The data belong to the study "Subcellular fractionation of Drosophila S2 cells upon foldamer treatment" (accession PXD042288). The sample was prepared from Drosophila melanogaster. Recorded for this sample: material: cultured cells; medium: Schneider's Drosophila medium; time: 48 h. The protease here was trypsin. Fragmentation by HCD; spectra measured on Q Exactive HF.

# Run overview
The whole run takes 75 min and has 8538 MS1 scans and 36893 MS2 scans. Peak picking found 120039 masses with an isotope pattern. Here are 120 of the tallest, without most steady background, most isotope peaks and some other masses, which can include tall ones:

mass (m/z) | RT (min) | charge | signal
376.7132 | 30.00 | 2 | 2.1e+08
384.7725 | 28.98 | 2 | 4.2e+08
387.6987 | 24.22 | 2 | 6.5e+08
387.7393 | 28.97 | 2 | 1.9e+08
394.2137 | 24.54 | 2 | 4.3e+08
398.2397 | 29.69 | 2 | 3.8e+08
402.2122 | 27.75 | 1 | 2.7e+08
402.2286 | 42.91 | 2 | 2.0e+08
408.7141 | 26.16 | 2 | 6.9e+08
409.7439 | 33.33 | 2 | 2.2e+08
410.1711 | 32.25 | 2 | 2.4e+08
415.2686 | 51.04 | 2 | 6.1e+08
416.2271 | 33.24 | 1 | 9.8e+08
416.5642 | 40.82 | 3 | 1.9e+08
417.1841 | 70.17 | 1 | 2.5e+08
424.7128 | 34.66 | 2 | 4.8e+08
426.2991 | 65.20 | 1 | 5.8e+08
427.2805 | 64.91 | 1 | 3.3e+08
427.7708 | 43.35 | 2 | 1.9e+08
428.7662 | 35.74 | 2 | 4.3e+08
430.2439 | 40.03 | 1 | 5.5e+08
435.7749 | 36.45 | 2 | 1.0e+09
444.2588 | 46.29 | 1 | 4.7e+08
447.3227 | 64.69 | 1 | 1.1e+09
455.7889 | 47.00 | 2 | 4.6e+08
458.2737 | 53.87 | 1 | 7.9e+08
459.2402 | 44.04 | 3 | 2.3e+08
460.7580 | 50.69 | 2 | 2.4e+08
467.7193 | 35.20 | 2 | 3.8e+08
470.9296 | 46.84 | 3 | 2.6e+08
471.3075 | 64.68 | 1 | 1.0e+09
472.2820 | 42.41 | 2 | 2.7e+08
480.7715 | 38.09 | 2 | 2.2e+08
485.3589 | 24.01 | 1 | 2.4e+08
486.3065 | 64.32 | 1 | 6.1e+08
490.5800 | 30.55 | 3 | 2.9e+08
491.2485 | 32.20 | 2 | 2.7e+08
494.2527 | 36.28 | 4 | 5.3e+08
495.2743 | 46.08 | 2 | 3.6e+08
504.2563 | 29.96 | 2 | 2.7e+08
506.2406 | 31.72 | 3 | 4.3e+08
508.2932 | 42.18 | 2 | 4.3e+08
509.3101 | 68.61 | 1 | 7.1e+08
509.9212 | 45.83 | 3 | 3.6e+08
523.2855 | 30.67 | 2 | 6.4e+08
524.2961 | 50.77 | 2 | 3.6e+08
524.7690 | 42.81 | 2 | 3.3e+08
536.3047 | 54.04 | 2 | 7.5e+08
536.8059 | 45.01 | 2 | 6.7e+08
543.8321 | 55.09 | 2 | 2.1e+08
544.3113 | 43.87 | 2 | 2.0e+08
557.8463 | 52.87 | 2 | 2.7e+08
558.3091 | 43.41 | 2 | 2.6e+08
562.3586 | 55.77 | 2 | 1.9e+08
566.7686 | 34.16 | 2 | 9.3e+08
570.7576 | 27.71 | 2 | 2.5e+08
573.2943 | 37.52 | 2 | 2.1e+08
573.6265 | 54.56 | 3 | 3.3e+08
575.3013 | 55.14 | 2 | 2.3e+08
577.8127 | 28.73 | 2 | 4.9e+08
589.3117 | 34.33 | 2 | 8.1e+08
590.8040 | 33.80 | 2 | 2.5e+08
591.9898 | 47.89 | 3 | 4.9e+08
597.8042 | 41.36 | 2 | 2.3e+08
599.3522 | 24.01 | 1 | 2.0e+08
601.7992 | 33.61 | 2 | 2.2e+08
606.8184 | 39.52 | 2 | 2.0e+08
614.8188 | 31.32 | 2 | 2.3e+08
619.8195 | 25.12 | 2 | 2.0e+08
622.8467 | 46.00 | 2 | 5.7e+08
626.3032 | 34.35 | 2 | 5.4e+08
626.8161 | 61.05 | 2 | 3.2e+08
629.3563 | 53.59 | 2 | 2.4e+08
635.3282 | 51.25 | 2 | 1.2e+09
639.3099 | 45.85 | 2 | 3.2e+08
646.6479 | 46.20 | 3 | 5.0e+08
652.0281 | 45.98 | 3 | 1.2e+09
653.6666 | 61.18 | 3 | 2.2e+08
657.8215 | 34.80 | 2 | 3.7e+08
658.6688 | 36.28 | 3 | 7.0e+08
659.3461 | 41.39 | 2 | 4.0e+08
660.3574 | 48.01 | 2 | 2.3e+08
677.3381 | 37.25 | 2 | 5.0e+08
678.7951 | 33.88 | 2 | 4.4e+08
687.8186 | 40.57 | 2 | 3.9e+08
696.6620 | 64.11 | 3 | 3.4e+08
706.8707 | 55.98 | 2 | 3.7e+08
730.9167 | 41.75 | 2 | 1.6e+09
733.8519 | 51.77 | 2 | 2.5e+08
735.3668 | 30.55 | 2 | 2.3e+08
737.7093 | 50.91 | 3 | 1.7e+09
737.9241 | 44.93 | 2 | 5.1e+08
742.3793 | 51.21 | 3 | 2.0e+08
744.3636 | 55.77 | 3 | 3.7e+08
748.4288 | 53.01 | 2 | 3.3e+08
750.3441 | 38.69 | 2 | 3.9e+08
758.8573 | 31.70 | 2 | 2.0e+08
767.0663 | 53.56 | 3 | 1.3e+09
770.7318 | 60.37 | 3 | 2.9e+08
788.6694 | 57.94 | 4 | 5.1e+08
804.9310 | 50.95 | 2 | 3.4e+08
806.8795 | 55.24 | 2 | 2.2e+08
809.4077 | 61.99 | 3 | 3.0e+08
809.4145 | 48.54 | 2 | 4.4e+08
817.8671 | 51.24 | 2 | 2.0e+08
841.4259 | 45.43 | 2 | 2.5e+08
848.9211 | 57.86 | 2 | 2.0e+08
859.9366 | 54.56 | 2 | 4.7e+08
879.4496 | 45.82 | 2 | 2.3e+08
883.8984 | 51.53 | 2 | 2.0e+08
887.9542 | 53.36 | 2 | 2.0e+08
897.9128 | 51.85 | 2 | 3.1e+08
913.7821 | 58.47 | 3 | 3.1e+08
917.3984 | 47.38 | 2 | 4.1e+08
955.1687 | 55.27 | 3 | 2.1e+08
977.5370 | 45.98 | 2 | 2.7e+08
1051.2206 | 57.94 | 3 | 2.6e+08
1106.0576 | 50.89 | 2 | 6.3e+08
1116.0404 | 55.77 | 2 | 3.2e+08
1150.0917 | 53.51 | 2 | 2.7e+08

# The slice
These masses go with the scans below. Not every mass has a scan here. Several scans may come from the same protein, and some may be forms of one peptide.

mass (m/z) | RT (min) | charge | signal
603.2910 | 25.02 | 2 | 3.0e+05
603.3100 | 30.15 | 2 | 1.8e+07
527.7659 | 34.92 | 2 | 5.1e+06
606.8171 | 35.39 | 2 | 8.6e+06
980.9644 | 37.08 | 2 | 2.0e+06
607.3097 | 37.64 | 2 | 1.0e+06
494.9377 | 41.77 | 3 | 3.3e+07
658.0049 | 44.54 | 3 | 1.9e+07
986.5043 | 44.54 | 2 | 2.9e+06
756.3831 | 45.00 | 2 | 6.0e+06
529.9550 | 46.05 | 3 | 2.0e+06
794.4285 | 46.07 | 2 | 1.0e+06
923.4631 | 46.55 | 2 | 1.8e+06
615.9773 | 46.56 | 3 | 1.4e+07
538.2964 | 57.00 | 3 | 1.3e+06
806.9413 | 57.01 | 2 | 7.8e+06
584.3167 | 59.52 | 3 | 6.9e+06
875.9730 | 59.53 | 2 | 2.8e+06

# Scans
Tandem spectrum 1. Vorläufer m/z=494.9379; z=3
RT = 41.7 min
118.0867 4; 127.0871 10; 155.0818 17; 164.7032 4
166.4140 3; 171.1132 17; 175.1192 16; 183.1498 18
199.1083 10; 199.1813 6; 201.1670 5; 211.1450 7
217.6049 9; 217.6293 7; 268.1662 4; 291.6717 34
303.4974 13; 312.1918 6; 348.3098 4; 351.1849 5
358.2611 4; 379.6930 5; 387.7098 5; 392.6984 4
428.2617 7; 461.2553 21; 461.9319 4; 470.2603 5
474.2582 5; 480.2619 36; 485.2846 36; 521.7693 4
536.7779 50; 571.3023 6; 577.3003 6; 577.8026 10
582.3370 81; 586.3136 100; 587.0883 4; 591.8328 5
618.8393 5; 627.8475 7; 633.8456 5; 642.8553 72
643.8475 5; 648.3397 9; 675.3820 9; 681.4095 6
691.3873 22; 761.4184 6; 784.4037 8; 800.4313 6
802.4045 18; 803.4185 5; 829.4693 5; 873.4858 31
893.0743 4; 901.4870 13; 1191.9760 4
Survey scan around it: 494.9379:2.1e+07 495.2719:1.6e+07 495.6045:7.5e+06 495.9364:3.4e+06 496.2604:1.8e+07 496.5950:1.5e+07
ID: no peptide assigned

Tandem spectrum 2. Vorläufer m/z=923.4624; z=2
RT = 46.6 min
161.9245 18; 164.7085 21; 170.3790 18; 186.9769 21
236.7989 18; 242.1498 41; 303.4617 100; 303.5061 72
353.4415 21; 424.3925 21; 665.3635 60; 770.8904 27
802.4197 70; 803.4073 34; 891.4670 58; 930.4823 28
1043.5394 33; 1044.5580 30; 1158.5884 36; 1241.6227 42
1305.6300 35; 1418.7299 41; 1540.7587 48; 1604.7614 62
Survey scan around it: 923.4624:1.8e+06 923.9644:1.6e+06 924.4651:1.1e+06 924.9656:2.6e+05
ID: LQGELM(ox)DLQHGSNFLK [fairly high, 90%]
Source protein: L-lactate dehydrogenase (Ldh, Q95028)
Fragment matches: 802.42 y7, 1604.76 y14, 665.36 y6, 891.47 precursor-CH4SO^2, 1241.62 y11-CH4SO, 242.15 b2, 1418.73 y12, 1158.59 y10, 1305.63 y11, 930.48 y8

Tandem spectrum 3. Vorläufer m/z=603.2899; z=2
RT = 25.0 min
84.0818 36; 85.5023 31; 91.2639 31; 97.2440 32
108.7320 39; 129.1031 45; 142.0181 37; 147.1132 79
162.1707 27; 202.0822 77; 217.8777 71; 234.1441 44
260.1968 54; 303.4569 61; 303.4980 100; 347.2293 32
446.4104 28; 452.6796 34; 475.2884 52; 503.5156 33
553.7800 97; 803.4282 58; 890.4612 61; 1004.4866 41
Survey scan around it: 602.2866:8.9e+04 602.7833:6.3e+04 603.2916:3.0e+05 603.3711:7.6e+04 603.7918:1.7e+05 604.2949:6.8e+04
ID: SNNSDNVQLSK [high, 99%]
Source protein: YTH domain-containing protein 1 (Ythdc1, Q9VZQ1)
Fragment matches: 147.11 y1, 202.08 b2, 890.46 y8, 803.43 y7, 475.29 y4, 129.10 y1-H2O, 234.14 y2, 84.08 immonium K-NH3, 347.23 y3

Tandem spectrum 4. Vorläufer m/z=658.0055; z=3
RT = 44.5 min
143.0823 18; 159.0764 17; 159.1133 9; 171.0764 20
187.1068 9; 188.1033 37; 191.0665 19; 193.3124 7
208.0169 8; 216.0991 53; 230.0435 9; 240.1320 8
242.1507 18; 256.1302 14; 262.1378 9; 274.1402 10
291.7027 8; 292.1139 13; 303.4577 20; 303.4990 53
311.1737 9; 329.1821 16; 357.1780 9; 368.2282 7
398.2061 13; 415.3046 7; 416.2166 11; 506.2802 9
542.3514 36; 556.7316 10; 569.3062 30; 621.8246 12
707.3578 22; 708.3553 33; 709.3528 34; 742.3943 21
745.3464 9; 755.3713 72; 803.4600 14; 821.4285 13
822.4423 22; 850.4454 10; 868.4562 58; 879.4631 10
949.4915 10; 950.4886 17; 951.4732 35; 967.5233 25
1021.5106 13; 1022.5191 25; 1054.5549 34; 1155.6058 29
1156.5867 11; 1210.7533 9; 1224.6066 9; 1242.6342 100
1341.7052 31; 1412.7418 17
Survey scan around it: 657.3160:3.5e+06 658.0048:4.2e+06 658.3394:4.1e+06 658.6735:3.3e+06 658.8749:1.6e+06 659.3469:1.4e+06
ID: NTSSVAAVSTSVLGEHGIDK [high, 99%]
Source protein: L-lactate dehydrogenase (Ldh, Q95028)
Fragment matches: 1242.63 y12, 755.37 y7, 868.46 y8, 216.10 b2, 188.10 a2, 1054.55 y10, 1341.71 y13, 569.31 y5, 1155.61 y11, 967.52 y9, 742.39 y15^2, 242.15 internal VAA, 143.08 internal AA, 1412.74 y14, 950.49 y9-NH3, 329.18 internal SVAA, 256.13 internal SSV-H2O, 621.82 y12^2, 850.45 y8-H2O, 274.14 internal SSV, 262.14 y2, 159.11 internal SV-CO, 187.11 internal SV

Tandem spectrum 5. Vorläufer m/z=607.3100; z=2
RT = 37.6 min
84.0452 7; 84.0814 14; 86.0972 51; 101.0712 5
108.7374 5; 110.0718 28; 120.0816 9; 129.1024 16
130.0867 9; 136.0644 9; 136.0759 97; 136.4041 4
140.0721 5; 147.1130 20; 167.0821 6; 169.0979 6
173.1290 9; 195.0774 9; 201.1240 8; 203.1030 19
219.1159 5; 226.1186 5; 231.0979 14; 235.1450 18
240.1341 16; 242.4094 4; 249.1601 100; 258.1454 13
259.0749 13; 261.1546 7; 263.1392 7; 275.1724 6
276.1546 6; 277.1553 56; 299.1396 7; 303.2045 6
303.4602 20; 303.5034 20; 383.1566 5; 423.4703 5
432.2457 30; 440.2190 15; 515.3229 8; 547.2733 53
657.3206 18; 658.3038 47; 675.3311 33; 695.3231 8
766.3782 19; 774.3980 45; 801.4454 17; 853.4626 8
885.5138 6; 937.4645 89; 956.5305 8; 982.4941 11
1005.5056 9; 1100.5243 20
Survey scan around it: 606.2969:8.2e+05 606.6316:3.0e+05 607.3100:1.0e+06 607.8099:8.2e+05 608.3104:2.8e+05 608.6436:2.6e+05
ID: LYYVQN(deam)GVEK [high, 99%]
Source protein: Uridine diphosphate glucose pyrophosphatase NUDT14 (CG42813-RA, F2FB73)
Fragment matches: 249.16 a2, 136.08 immonium Y, 937.46 y8, 277.16 b2, 547.27 y5, 86.10 immonium L/I, 658.30 y6-NH3, 774.40 y7, 675.33 y6, 432.25 y4, 147.11 y1, 1100.52 y9, 235.15 internal YV-CO, 657.32 y6-H2O, 129.10 y1-H2O, 440.22 b3, 84.08 immonium K-NH3, 258.15 y2-H2O, 130.09 y1-NH3, 84.05 immonium E-H2O, 263.14 internal YV, 276.15 y2, 101.07 immonium Q

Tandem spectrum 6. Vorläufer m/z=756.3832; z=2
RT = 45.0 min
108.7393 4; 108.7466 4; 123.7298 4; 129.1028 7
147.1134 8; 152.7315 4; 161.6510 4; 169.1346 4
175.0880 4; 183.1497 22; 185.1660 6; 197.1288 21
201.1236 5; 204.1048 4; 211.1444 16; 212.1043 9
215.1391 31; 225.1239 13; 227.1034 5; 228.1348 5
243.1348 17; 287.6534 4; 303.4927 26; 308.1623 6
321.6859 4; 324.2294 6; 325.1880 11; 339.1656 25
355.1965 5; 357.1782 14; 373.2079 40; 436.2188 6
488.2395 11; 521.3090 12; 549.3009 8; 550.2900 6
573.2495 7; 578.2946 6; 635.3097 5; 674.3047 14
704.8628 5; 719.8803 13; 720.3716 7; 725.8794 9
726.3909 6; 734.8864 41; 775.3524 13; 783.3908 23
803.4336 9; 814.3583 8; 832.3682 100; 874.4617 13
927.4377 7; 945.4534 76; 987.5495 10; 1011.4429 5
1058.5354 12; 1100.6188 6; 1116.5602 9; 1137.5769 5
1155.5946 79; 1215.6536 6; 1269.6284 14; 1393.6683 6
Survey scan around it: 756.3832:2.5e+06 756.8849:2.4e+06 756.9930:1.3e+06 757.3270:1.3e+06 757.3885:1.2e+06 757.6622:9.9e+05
ID: ELNPILGTGEDPEK [high, 99%]
Source protein: L-lactate dehydrogenase (Ldh, Q95028)
Fragment matches: 832.37 y8, 1155.59 y11, 945.45 y9, 373.21 y3, 215.14 a2, 339.17 b3-H2O, 183.15 internal PI-CO, 243.13 b2, 211.14 internal PI, 1269.63 y12, 357.18 b3, 674.30 y6, 225.12 b2-H2O, 775.35 y7, 1058.54 y10, 488.24 y4, 325.19 internal LNP, 212.10 internal NP, 814.36 y8-H2O, 147.11 y1, 549.30 b5-H2O, 927.44 y9-H2O, 129.10 y1-H2O, 436.22 b4-H2O, 578.29 y11^2, 324.23 internal PIL, 550.29 b5-NH3, 1137.58 y11-H2O, 228.13 internal LN, 635.31 y12^2, 355.20 y3-H2O, 227.10 internal PE

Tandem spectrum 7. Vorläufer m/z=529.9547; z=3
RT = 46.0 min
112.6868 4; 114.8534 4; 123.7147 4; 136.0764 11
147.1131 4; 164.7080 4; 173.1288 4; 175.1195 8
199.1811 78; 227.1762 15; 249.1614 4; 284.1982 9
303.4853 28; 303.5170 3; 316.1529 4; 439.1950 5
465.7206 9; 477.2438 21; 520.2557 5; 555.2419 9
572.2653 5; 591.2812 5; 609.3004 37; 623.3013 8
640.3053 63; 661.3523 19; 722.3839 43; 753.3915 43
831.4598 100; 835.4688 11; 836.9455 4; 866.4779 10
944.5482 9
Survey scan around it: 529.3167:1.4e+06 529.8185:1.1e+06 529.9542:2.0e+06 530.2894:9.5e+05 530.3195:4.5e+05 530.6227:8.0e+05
ID: VHDSVAIILYNTSR [high, 99%]
Source protein: Uridine diphosphate glucose pyrophosphatase NUDT14 (CG42813-RA, F2FB73)
Fragment matches: 199.18 internal II-CO, 640.31 y5, 753.39 y6, 722.38 b7, 609.30 b6, 477.24 y4, 227.18 internal II, 835.47 b8, 136.08 immonium Y, 866.48 y7, 284.20 internal VAI, 175.12 y1, 439.20 b4, 520.26 b5-H2O

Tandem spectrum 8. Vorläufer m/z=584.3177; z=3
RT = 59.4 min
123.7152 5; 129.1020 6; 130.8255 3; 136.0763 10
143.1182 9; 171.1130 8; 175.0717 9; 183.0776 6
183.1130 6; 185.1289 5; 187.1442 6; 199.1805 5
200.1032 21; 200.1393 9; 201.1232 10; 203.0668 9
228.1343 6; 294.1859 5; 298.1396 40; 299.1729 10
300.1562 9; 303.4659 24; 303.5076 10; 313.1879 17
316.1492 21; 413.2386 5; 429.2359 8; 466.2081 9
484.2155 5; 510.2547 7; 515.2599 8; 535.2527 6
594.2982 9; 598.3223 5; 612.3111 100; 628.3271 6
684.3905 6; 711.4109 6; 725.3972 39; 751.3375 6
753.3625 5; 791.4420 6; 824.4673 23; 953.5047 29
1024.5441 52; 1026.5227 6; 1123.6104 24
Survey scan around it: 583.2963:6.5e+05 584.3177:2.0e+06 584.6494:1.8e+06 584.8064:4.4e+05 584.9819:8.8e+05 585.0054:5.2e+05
ID: DSLLAQVAEVLPSSGHK [high, 99%]
Source protein: L-lactate dehydrogenase (Ldh, Q95028)
Fragment matches: 612.31 y6, 1024.54 y10, 298.14 b3-H2O, 725.40 y7, 953.50 y9, 1123.61 y11, 824.47 y8, 316.15 b3, 200.10 internal AQ, 313.19 internal LAQ, 201.12 internal SL, 299.17 internal AQV, 203.07 b2, 143.12 internal VA-CO, 300.16 internal VAE, 594.30 y6-H2O, 466.21 internal PSSGH, 175.07 a2, 200.14 internal QV-CO, 171.11 internal VA, 429.24 b4, 515.26 y5, 228.13 internal QV, 628.33 b6, 129.10 y1-H2O, 183.11 internal SL-H2O, 185.13 internal LA, 413.24 internal AEVL

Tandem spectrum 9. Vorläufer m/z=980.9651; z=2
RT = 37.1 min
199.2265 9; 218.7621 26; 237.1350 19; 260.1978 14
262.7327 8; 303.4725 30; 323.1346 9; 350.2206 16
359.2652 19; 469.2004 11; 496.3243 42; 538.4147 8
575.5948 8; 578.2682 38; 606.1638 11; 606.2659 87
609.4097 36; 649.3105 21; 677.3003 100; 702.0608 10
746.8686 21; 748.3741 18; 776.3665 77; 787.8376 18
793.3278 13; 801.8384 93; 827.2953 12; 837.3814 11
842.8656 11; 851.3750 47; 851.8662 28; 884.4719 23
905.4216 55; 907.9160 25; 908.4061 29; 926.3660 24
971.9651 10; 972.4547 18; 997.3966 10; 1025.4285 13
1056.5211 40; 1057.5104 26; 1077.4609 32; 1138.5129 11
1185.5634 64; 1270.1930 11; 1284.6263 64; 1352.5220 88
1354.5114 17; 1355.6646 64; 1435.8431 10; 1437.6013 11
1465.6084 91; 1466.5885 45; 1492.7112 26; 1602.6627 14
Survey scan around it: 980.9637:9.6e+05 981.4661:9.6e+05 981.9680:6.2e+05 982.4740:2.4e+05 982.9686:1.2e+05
ID: no confident match

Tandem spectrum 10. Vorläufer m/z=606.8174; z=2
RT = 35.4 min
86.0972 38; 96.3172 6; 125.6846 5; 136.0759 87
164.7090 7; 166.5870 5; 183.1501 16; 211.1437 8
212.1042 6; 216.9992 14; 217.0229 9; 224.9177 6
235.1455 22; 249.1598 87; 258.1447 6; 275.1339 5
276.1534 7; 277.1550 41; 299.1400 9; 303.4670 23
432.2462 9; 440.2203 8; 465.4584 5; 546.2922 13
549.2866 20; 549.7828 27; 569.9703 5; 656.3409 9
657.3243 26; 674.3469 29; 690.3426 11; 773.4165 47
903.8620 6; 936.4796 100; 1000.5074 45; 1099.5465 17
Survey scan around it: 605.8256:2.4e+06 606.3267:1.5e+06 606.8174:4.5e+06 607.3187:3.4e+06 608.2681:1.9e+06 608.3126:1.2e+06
Relative to scan 5, this peptide measures about 0.99 Da lighter. Recurring here: scan 5's b2, b3, y2 and y4. Shifted by that mass: that scan's y5 to 546.29, y6 to 674.35, y7 to 773.42, y8 to 936.48, y9 to 1099.55.
ID: LYYVQNGVEK [high, 99%]
Source protein: Uridine diphosphate glucose pyrophosphatase NUDT14 (CG42813-RA, F2FB73)
Fragment matches: 936.48 y8, 136.08 immonium Y, 249.16 a2, 773.42 y7, 277.16 b2, 86.10 immonium L/I, 674.35 y6, 657.32 y6-NH3, 1099.55 y9, 546.29 y5, 432.25 y4, 656.34 y6-H2O, 440.22 b3, 276.15 y2, 258.14 y2-H2O

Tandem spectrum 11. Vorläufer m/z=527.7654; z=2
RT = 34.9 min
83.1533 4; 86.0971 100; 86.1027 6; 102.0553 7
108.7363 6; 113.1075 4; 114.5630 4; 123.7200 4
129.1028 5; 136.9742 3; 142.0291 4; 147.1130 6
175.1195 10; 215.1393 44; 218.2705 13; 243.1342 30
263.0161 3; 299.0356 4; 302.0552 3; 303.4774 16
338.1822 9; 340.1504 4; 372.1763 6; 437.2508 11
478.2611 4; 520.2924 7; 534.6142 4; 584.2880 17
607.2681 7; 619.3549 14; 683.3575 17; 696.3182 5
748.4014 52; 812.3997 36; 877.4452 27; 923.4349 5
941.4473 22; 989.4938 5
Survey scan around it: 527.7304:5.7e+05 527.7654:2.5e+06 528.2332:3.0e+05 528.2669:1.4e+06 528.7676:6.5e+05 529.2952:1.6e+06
ID: IEEVM(ox)VYR [high, 99%]
Source protein: Uridine diphosphate glucose pyrophosphatase NUDT14 (CG42813-RA, F2FB73)
Fragment matches: 86.10 immonium L/I, 748.40 y6-CH4SO, 215.14 a2, 812.40 y6, 243.13 b2, 877.45 y7-CH4SO, 941.45 y7, 683.36 y5, 584.29 y4, 619.35 y5-CH4SO, 437.25 y3, 175.12 y1, 338.18 y2, 520.29 y4-CH4SO, 102.06 immonium E, 372.18 b3, 923.43 y7-H2O

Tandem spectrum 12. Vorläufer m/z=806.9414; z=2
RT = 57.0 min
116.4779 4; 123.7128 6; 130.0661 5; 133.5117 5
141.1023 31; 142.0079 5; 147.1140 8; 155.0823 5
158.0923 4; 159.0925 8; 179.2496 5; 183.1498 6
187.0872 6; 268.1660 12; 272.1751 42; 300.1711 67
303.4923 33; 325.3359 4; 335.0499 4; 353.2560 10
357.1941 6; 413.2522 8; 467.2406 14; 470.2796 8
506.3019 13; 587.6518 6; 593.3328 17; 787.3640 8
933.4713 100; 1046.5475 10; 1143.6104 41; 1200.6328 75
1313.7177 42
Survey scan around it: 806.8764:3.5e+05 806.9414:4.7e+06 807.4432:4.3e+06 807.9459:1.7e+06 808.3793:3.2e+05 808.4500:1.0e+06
ID: IWLGPLPQDSPYVK [high, 99%]
Source protein: Uridine diphosphate glucose pyrophosphatase NUDT14 (CG42813-RA, F2FB73)
Fragment matches: 933.47 y8, 1200.63 y11, 300.17 b2, 272.18 a2, 1313.72 y12, 1143.61 y10, 593.33 y5, 467.24 y8^2, 506.30 y4, 268.17 internal LGP, 1046.55 y9, 159.09 immonium W, 470.28 b4, 147.11 y1, 413.25 b3, 357.19 internal WLG, 155.08 internal GP

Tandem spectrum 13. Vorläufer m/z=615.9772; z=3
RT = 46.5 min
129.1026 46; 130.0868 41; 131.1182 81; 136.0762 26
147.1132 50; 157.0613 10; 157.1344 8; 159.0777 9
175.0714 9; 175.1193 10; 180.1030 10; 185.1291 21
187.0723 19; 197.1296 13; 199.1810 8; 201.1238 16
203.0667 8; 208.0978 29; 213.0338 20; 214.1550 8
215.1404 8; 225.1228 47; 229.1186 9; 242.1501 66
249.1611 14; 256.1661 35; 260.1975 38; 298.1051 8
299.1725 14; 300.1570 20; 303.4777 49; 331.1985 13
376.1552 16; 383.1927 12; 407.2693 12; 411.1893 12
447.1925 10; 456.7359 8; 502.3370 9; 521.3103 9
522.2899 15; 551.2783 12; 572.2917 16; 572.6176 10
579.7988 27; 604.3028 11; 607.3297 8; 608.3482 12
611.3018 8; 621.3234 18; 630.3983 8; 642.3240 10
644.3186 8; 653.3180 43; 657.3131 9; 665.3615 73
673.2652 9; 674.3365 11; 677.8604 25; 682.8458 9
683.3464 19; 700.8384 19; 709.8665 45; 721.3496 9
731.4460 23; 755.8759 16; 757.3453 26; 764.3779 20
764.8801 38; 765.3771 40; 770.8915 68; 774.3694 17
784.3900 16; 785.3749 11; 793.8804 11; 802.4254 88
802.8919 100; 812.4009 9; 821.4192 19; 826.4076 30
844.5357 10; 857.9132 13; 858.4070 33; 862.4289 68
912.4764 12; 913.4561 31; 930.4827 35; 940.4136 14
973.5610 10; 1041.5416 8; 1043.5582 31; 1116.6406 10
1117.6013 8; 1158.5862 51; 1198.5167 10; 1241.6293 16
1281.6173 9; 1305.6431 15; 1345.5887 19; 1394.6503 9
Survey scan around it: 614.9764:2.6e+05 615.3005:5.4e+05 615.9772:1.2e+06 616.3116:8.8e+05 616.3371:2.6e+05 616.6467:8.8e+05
The same neutral mass as scan 2, at another charge and at about the same time. The peaks in common include scan 2's b2, y6, y7, y8, y10 and y11.
ID: LQGELM(ox)DLQHGSNFLK [high, 99%]
Source protein: L-lactate dehydrogenase (Ldh, Q95028)
Fragment matches: 802.89 y14^2, 802.43 y7, 665.36 y6, 770.89 y14-CH4SO^2, 242.15 b2, 1158.59 y10, 147.11 y1, 225.12 b2-NH3, 129.10 y1-H2O, 709.87 y12^2, 653.32 y11^2, 130.09 y1-NH3, 765.38 y13-H2O^2, 260.20 y2, 930.48 y8, 858.41 y15-NH3^2, 913.46 y8-NH3, 1043.56 y9, 579.80 y10^2, 677.86 y12-CH4SO^2, 300.16 internal GEL, 187.07 internal GE, 621.32 y11-CH4SO^2, 774.37 y13^2, 201.12 internal DL-CO, 376.16 internal LM(ox)D, 1241.63 y11-CH4SO, 522.29 y9^2, 1305.64 y11, 299.17 b3, 857.91 y15-H2O^2, 608.35 y5, 912.48 y8-H2O, 411.19 b4-NH3, 407.27 y3, 793.88 b14^2, 447.19 internal GELM(ox), 521.31 y4, 159.08 internal GE-CO, 229.12 internal DL, 214.16 a2, 456.74 y8-H2O^2, 644.32 y11-H2O^2

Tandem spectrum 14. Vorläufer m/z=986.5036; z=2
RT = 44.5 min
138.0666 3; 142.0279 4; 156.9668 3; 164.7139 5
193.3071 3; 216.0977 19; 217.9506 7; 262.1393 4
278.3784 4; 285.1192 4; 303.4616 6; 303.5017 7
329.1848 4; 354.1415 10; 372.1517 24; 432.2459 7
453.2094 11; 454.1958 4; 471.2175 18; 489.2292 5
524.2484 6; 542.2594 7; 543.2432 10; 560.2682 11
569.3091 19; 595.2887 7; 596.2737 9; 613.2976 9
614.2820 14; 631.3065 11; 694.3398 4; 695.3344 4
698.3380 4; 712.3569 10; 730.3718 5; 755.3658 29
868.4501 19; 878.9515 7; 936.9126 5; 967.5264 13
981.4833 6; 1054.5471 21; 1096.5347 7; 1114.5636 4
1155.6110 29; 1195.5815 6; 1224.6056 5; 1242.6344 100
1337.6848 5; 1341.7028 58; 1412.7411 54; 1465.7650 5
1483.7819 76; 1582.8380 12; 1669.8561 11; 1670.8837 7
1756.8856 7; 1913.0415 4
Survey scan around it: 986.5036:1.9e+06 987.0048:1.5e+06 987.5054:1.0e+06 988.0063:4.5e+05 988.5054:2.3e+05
Same neutral mass as scan 4, at another charge and at about the same time. Shared peaks include that scan's y7, y8, y9, y10, y11, y12, y13 and y14.
ID: NTSSVAAVSTSVLGEHGIDK [high, 99%]
Source protein: L-lactate dehydrogenase (Ldh, Q95028)
Fragment matches: 1242.63 y12, 1483.78 y15, 1341.70 y13, 1412.74 y14, 1155.61 y11, 755.37 y7, 372.15 b4-H2O, 1054.55 y10, 569.31 y5, 868.45 y8, 216.10 b2, 471.22 b5-H2O, 614.28 b7-NH3, 967.53 y9, 1582.84 y16, 560.27 b6, 631.31 b7, 1669.86 y17, 543.24 b6-NH3, 712.36 b8-H2O, 613.30 b7-H2O, 432.25 y4, 1756.89 y18, 542.26 b6-H2O, 878.95 y18^2, 730.37 b8, 489.23 b5, 1465.77 y15-H2O, 1224.61 y12-H2O, 262.14 y2, 285.12 b3-H2O, 698.34 y6

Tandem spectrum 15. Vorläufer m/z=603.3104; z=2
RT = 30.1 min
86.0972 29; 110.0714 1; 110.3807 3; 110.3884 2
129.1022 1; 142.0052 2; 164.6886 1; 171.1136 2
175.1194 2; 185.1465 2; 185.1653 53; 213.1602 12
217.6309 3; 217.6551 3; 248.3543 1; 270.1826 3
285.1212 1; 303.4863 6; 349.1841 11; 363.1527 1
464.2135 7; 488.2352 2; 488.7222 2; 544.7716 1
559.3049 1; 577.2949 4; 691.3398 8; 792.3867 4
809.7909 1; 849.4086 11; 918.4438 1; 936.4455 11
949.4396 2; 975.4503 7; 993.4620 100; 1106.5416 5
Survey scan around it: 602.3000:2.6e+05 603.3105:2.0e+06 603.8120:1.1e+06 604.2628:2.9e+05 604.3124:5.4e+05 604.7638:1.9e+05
ID: VIGSGTNLDSSR [high, 99%]
Source protein: L-lactate dehydrogenase (Ldh, Q95028)
Fragment matches: 993.46 y10, 185.17 a2, 86.10 immonium L/I, 213.16 b2, 849.41 y8, 349.18 y3, 936.45 y9, 691.34 y6, 975.45 y10-H2O, 464.21 y4, 1106.54 y11, 792.39 y7, 577.29 y5, 270.18 b3, 175.12 y1, 488.72 y10-NH3^2, 171.11 internal IG, 544.77 y11-H2O^2

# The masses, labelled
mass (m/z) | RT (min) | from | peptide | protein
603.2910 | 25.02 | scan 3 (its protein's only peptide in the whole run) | SNNSDNVQLSK | Ythdc1 (rests on one peptide)
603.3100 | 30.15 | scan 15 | VIGSGTNLDSSR | Ldh
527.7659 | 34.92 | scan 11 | IEEVM(ox)VYR | Uridine diphosphate glucose pyrophosphatase NUDT14 (F2FB73)
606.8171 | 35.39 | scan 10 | LYYVQNGVEK | Uridine diphosphate glucose pyrophosphatase NUDT14 (F2FB73)
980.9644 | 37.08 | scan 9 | unknown | -
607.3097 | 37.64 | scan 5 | LYYVQN(deam)GVEK | Uridine diphosphate glucose pyrophosphatase NUDT14 (F2FB73)
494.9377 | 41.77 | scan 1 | unknown | -
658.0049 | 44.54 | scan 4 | NTSSVAAVSTSVLGEHGIDK | Ldh
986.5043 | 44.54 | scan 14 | NTSSVAAVSTSVLGEHGIDK | Ldh
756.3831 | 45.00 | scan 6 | ELNPILGTGEDPEK | Ldh
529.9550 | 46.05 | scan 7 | VHDSVAIILYNTSR | Uridine diphosphate glucose pyrophosphatase NUDT14 (F2FB73)
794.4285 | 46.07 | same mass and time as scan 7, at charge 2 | VHDSVAIILYNTSR | Uridine diphosphate glucose pyrophosphatase NUDT14 (F2FB73)
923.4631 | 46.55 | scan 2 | LQGELM(ox)DLQHGSNFLK | Ldh
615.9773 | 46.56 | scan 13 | LQGELM(ox)DLQHGSNFLK | Ldh
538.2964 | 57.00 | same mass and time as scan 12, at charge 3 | IWLGPLPQDSPYVK | Uridine diphosphate glucose pyrophosphatase NUDT14 (F2FB73)
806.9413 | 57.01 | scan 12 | IWLGPLPQDSPYVK | Uridine diphosphate glucose pyrophosphatase NUDT14 (F2FB73)
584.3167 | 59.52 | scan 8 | DSLLAQVAEVLPSSGHK | Ldh
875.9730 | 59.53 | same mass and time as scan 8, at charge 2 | DSLLAQVAEVLPSSGHK | Ldh

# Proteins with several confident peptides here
- Scans 2, 4, 6, 8, 13, 14 and 15: 5 peptides of L-lactate dehydrogenase (Ldh, Q95028). These scans cover residues 6-22, 58-73, 158-169, 213-226 and 266-285 of its 332 residues.
- Scans 5, 7, 10, 11 and 12: 4 peptides of Uridine diphosphate glucose pyrophosphatase NUDT14 (CG42813-RA, F2FB73). These scans cover residues 27-40, 44-53, 60-73 and 148-155 of its 232 residues.